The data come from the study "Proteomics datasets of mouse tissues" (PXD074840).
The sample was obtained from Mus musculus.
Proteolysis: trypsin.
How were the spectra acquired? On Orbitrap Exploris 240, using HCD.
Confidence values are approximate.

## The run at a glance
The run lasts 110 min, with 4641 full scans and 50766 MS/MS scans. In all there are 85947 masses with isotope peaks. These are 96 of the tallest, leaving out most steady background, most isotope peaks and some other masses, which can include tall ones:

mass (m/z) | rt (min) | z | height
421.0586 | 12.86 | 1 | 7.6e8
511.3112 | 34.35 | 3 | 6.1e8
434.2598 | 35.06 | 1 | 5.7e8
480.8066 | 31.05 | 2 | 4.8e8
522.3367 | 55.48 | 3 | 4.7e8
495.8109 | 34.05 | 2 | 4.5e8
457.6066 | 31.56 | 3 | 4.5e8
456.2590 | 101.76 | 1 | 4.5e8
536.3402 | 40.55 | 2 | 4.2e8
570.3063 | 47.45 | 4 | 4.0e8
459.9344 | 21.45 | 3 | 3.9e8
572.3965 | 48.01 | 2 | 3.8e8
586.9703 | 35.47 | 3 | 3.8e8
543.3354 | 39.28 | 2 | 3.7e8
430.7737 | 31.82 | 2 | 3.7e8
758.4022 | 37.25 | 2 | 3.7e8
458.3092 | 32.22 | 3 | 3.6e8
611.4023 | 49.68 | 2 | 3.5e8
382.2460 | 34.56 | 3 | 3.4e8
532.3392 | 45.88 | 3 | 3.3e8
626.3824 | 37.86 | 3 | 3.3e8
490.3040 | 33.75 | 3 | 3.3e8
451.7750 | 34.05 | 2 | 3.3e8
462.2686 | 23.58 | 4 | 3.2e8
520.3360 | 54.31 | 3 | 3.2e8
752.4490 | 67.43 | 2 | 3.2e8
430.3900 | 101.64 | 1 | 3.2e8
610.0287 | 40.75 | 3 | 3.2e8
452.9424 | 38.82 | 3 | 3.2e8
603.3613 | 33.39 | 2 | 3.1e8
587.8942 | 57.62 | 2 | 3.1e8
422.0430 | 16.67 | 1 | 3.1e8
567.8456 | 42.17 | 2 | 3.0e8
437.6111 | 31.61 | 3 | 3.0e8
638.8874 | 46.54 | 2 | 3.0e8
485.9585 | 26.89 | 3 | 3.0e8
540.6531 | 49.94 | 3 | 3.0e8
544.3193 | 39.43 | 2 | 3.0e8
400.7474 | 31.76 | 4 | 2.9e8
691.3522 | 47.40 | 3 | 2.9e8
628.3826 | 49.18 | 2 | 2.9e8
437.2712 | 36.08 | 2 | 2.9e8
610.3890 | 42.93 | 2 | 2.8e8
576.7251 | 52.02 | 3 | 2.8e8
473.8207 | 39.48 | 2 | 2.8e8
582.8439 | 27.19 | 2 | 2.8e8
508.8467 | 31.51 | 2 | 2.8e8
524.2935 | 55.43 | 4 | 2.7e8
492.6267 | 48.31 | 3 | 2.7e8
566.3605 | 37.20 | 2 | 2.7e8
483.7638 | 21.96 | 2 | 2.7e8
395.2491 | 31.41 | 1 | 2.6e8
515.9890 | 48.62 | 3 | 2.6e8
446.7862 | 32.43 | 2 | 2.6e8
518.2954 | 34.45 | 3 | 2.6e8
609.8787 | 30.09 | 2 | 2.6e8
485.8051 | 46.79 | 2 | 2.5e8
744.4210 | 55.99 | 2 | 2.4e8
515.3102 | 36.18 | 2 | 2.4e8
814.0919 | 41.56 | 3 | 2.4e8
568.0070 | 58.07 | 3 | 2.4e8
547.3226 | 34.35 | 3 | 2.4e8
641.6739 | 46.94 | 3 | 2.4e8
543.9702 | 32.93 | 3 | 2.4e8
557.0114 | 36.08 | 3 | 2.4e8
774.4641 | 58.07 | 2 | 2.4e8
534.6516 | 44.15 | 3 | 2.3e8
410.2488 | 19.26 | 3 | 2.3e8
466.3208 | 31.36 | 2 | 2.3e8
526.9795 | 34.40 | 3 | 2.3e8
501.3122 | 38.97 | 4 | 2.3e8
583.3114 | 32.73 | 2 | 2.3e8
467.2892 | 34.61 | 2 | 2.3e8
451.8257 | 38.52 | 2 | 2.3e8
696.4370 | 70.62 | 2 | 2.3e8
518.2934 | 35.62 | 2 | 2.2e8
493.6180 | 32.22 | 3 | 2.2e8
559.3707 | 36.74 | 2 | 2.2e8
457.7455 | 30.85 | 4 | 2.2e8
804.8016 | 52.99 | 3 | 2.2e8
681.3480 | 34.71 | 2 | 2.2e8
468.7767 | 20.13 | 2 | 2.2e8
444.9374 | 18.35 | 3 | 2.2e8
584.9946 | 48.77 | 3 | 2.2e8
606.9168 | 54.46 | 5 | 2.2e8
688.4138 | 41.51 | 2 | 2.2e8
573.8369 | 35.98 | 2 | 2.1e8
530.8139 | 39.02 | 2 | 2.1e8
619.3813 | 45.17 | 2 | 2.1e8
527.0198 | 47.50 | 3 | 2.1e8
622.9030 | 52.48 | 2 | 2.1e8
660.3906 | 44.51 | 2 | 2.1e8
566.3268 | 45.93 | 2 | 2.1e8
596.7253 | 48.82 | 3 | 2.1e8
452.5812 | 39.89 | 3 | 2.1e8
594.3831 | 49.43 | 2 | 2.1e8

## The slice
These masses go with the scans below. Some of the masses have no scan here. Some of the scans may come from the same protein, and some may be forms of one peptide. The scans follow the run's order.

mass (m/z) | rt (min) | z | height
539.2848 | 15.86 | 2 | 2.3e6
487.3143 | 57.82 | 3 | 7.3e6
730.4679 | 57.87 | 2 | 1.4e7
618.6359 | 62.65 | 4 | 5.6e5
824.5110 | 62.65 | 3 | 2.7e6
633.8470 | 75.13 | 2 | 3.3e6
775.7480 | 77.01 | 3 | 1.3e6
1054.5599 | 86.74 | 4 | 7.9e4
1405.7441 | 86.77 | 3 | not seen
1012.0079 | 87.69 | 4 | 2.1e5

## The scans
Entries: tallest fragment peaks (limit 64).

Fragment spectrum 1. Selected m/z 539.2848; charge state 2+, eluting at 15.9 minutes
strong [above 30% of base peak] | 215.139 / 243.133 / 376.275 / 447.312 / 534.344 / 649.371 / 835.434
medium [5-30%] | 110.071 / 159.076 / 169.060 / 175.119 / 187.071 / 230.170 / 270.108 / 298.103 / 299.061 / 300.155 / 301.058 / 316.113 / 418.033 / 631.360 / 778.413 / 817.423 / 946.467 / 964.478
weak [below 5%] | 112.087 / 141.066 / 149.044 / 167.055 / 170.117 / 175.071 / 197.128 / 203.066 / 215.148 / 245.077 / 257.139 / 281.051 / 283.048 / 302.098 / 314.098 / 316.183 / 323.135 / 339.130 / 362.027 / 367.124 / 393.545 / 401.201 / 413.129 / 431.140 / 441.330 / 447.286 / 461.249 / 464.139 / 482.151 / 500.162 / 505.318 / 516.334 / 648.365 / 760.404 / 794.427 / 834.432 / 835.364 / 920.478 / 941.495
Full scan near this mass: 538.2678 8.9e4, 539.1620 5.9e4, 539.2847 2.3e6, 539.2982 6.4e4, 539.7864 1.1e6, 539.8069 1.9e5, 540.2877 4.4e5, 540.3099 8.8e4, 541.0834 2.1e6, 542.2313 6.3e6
Peptide call: IEGEDSAK(tmt)
Confidence: near certain
Identified fragments:
y1 376.275
y2 447.312
y3 534.344
y4 649.371
y5 778.413
y6 835.434
y7 964.478
b2 243.133
b3 300.155
y3-H2O 516.334
y4-H2O 631.360
y4-H2O^2+ 316.183
y5-H2O 760.404
y6-H2O 817.423
y7-H2O 946.467
a2 215.139
int(SA-H2O) 141.066
int(SA) 159.076
int(EG-H2O) 169.060
int(DS-CO) 175.071
int(EG) 187.071
int(DS) 203.066
int(ED) 245.077
int(EGE-H2O) 298.103
int(GED) 302.098
int(EGE) 316.113
int(EGED) 431.140
intact tag 230.170

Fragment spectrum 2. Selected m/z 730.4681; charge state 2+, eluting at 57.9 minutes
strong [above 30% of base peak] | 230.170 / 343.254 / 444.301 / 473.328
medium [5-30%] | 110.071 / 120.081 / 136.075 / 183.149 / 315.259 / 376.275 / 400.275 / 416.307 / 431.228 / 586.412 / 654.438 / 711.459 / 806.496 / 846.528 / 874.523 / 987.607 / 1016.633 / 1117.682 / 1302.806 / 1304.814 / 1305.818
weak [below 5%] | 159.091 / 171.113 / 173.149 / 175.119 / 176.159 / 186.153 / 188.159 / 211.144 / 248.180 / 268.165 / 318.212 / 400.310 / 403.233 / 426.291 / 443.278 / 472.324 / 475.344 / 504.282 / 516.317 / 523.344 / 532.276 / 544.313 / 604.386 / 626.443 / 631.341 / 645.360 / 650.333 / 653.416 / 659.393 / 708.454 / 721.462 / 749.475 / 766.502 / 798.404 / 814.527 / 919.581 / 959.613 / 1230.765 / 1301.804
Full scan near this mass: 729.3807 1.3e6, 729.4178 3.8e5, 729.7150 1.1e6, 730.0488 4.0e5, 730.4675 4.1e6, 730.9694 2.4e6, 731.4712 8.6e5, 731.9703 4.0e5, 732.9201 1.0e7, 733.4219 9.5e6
Peptide call: (tmt)-LTPIGYIPK(tmt)
Confidence: near certain
Identified fragments:
y1 376.275
y2 473.328
y3 586.412
y4 749.475
y5 806.496
y6 919.581
y7 1016.633
y8 1117.682
b1 343.254
b2 444.301
b4 654.438
b5 711.459
b6 874.523
b7 987.607
b2-H2O 426.291
b3-H2O 523.344
a1 315.259
a2 416.307
a4 626.443
a6 846.528
a7 959.613
p-H2O^2+ 721.462
int(IG) 171.113
int(PI-CO) 183.149
int(PI) 211.144
int(PIG) 268.165
int(PIGY) 431.228
int(PIGYI) 544.313
immonium Y 136.075
intact tag 230.170

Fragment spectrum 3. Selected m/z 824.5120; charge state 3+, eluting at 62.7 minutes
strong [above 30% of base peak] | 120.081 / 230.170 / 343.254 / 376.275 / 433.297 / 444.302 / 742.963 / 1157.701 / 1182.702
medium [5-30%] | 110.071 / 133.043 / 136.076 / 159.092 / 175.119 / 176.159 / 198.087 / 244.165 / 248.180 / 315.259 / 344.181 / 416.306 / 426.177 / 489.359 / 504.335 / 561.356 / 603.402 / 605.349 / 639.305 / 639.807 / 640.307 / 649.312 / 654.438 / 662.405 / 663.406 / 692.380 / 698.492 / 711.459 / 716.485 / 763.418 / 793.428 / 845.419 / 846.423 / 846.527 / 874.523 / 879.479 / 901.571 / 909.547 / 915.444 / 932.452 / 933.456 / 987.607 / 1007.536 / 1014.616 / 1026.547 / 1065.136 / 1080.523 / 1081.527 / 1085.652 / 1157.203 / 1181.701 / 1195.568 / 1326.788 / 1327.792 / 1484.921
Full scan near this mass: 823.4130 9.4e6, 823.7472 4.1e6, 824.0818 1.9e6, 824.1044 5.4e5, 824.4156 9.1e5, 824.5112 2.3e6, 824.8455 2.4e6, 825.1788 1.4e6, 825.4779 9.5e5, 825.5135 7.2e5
Compared with scan 2, this peptide measures about 1011.59 Da heavier. The peaks in common include scan 2's b1, b2, b4, b5, b6, b7 and y1. Shifted by that mass: scan 2's y2 to 1484.921 (y9 here).
Peptide call: (tmt)-LTPIGYIPK(tmt)ENALNLK(tmt)
Confidence: near certain
Identified fragments:
y1 376.275
y2 489.359
y3 603.402
y4 716.485
y6 901.571
y9 1484.921
y9^2+ 742.963
y12^2+ 909.547
y14^2+ 1014.616
y15^2+ 1065.136
b1 343.254
b2 444.302
b4 654.438
b5 711.459
b6 874.523
b7 987.607
a1 315.259
a2 416.306
a6 846.527
immonium Y 136.076
intact tag 230.170

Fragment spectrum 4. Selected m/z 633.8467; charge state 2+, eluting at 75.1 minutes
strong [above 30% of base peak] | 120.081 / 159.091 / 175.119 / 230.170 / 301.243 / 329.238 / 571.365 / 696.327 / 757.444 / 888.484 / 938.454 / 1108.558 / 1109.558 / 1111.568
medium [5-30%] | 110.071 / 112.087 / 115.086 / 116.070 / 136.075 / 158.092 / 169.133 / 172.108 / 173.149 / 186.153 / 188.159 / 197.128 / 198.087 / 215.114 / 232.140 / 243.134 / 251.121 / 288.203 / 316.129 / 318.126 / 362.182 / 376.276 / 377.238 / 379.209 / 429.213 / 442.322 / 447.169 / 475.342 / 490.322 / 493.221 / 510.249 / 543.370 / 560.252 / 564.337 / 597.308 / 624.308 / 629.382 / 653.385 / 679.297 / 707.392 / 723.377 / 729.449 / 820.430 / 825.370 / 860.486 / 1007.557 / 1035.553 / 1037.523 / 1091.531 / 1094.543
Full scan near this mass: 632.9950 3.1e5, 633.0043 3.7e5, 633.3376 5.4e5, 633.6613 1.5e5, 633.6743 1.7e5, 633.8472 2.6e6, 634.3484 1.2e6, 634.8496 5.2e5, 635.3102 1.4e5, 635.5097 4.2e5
Peptide call: (tmt)-VLEWMFGR
Confidence: near certain
Identified fragments:
y1 175.119
y2 232.140
y3 379.209
y4 510.249
y5 696.327
y6 825.370
y7 938.454
b1 329.238
b2 442.322
b3 571.365
b4 757.444
b5 888.484
b6 1035.553
y1-NH3 158.092
y2-NH3 215.114
y3-NH3 362.182
y4-NH3 493.221
y5-NH3 679.297
a1 301.243
a3 543.370
a4 729.449
a5 860.486
a6 1007.557
int(LE) 243.134
int(EW) 316.129
int(WM) 318.126
int(LEW) 429.213
int(EWM) 447.169
int(LEWM) 560.252
immonium R-NH3 112.087
immonium F 120.081
immonium W 159.091
intact tag 230.170

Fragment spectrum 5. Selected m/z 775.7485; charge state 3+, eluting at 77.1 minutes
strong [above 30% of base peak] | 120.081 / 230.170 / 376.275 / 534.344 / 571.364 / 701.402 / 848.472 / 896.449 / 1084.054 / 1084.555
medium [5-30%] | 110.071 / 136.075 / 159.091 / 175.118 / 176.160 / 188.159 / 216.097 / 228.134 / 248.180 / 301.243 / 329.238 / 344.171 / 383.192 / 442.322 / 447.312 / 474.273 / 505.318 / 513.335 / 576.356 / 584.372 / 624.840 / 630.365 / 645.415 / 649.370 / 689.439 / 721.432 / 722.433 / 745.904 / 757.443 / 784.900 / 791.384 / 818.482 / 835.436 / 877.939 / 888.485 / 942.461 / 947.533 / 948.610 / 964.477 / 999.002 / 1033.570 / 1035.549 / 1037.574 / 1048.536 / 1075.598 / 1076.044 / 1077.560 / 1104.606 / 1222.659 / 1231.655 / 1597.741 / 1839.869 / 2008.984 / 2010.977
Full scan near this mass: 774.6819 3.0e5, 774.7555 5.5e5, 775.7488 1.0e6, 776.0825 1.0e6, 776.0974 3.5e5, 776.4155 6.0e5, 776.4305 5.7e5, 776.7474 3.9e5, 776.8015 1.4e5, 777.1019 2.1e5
Relative to scan 4, the neutral mass is about 1058.54 Da heavier. The peaks in common include that scan's b1, b2, b3, b4, b5 and b6.
Peptide call: (tmt)-VLEWMFGRIEGEDSAK(tmt)
Confidence: near certain
Identified fragments:
y1 376.275
y2 447.312
y3 534.344
y4 649.370
y6 835.436
y7 964.477
y8 1077.560
y12^2+ 784.900
y13^2+ 877.939
y14^2+ 942.461
y15^2+ 999.002
b1 329.238
b2 442.322
b3 571.364
b4 757.443
b5 888.485
b6 1035.549
b8^2+ 624.840
b10^2+ 745.904
b13^2+ 896.449
b8-NH3 1231.655
a1 301.243
immonium F 120.081
immonium W 159.091
intact tag 230.170
Further peaks fit a co-eluting peptide: (tmt)-ITGEAFVQFASQELAEK(tmt) (3+), giving y2 505.318, y3 576.356, b4 630.365, y4 689.439, b5 701.402, y5 818.482, b6 848.472, b7 947.533, y7 1033.570, b8 1075.598, y8 1104.606, b9 1222.659

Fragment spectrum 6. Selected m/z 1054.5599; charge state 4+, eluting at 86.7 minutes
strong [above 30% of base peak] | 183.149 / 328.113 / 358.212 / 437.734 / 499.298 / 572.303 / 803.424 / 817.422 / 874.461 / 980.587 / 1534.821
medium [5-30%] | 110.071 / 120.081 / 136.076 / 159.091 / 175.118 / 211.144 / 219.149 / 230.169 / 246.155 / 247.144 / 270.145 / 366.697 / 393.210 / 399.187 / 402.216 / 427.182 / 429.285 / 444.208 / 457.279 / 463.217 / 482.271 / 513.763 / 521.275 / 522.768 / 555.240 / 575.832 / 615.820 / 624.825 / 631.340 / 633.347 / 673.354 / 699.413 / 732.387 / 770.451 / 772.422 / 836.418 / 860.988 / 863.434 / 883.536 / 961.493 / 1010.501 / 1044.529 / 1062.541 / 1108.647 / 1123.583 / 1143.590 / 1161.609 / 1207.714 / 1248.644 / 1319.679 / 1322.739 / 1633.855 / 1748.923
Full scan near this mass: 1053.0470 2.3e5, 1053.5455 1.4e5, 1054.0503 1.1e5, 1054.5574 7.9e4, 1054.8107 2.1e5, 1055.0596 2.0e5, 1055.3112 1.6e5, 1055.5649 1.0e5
Peptide call: (tmt)-SWQTAASTVSASNLIYPIFVTDVPDDVQPIASLPGVAR
Confidence: near certain
Identified fragments:
y1 175.118
y2 246.155
y5 499.298
y7 699.413
y8 770.451
y9 883.536
y10 980.587
y11 1108.647
y12 1207.714
y13 1322.739
y15 1534.821
y17 1748.923
b3 631.340
b4 732.387
b5 803.424
b6 874.461
b7 961.493
b8 1062.541
b9 1161.609
b10 1248.644
b11 1319.679
y5-NH3 482.271
b8-H2O 1044.529
b9-H2O 1143.590
int(PI-CO) 183.149
int(PI) 211.144
int(FV-CO) 219.149
int(FV) 247.144
int(PDD) 328.113
int(PIF) 358.212
int(DVPD) 427.182
int(PIFV) 457.279
int(FVTD) 463.217
int(YPIF) 521.275
int(PDDVQ) 555.240
int(PIFVTD) 673.354
immonium F 120.081
immonium Y 136.076
immonium W 159.091
intact tag 230.169

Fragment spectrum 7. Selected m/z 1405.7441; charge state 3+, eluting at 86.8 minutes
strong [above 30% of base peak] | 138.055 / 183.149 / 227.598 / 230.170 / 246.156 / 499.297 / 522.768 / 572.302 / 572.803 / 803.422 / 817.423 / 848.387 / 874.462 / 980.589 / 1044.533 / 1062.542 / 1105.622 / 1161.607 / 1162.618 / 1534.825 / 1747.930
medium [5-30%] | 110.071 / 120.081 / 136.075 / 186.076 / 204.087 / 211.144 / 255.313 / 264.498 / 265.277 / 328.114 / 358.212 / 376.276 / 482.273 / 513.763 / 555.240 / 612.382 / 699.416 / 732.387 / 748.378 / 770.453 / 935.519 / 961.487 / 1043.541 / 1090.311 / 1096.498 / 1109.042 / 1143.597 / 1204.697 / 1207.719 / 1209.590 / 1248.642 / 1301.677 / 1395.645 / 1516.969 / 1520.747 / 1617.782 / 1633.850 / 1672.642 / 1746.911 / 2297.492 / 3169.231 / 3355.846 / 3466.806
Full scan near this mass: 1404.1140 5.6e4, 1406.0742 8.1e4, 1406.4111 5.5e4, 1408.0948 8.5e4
Same neutral mass as scan 6, in a different charge state and at about the same time. Recurring here: scan 6's b10, y2, y5, y7, y8, y10, y12 and y15.
Peptide call: (tmt)-SWQTAASTVSASNLIYPIFVTDVPDDVQPIASLPGVAR
Confidence: very likely
Identified fragments:
y2 246.156
y5 499.297
y6 612.382
y7 699.416
y8 770.453
y10 980.589
y12 1207.719
y15 1534.825
b4 732.387
b5 803.422
b6 874.462
b7 961.487
b8 1062.542
b9 1161.607
b10 1248.642
b13 1520.747
b14 1633.850
b15 1746.911
y5-NH3 482.273
y34-NH3 3466.806
b8-H2O 1044.533
b9-H2O 1143.597
b11-H2O 1301.677
int(PI-CO) 183.149
int(PI) 211.144
int(PDD) 328.114
int(PIF) 358.212
int(PDDVQ) 555.240
immonium F 120.081
immonium Y 136.075
intact tag 230.170
b9 isotope 1162.618

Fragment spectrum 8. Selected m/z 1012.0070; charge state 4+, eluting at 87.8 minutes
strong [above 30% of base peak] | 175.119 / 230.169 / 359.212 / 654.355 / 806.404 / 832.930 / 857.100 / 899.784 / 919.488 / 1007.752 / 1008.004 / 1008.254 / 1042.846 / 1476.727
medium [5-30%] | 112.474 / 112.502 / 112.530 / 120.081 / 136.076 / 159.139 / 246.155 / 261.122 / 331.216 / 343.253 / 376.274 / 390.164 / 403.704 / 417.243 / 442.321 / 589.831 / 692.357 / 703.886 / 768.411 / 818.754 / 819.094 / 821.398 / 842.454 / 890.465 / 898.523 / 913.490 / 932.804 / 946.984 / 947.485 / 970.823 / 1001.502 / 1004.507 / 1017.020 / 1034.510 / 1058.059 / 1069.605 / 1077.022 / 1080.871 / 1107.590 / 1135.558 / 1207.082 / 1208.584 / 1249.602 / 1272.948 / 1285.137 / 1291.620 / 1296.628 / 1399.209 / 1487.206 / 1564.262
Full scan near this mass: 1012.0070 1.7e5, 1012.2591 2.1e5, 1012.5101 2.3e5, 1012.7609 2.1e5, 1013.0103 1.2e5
Peptide call: (tmt)-EFWEK(tmt)EVEEIDRYLEDQVNTDLPYEIER
Confidence: near certain
Identified fragments:
y1 175.119
y3 417.243
y6 806.404
y6^2+ 403.704
y7 919.488
y8 1034.510
y9 1135.558
y10 1249.602
y12 1476.727
y17^2+ 1077.022
b1 359.212
b3 692.357
b4 821.398
b5^2+ 589.831
b6^2+ 654.355
b7^2+ 703.886
b8^2+ 768.411
b9^2+ 832.930
b11^2+ 946.984
b15^3+ 818.754
b16^2+ 1285.137
b16^3+ 857.100
b17^3+ 899.784
b18^3+ 932.804
b19^3+ 970.823
b20^3+ 1004.507
b21^3+ 1042.846
a1 331.216
p-NH3^4+ 1007.752
int(PY) 261.122
int(PYE) 390.164
immonium F 120.081
immonium Y 136.076
intact tag 230.169
b15^3+ isotope 819.094
b11^2+ isotope 947.485
p-NH3^4+ isotope 1008.004
p-NH3^4+ 2nd isotope 1008.254

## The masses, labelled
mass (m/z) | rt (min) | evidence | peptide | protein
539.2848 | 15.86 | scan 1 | IEGEDSAK(tmt) | Pck1
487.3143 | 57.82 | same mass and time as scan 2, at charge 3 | (tmt)-LTPIGYIPK(tmt) | Pck1
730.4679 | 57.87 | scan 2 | (tmt)-LTPIGYIPK(tmt) | Pck1
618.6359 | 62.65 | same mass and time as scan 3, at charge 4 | (tmt)-LTPIGYIPK(tmt)ENALNLK(tmt) | Pck1
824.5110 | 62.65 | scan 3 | (tmt)-LTPIGYIPK(tmt)ENALNLK(tmt) | Pck1
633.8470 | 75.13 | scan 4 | (tmt)-VLEWMFGR | Pck1
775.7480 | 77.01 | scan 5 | (tmt)-VLEWMFGRIEGEDSAK(tmt) | Pck1
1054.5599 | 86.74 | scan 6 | (tmt)-SWQTAASTVSASNLIYPIFVTDVPDDVQPIASLPGVAR | Alad
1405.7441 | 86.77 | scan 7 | (tmt)-SWQTAASTVSASNLIYPIFVTDVPDDVQPIASLPGVAR | Alad
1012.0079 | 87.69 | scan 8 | (tmt)-EFWEK(tmt)EVEEIDRYLEDQVNTDLPYEIER | Pck1

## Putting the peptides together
- Scans 1, 2, 3, 4, 5 and 8: 6 peptides of Phosphoenolpyruvate carboxykinase, cytosolic [GTP] (Pck1, Q9Z2V4). These scans cover residues 536-567 and 583-610 of its 622 residues.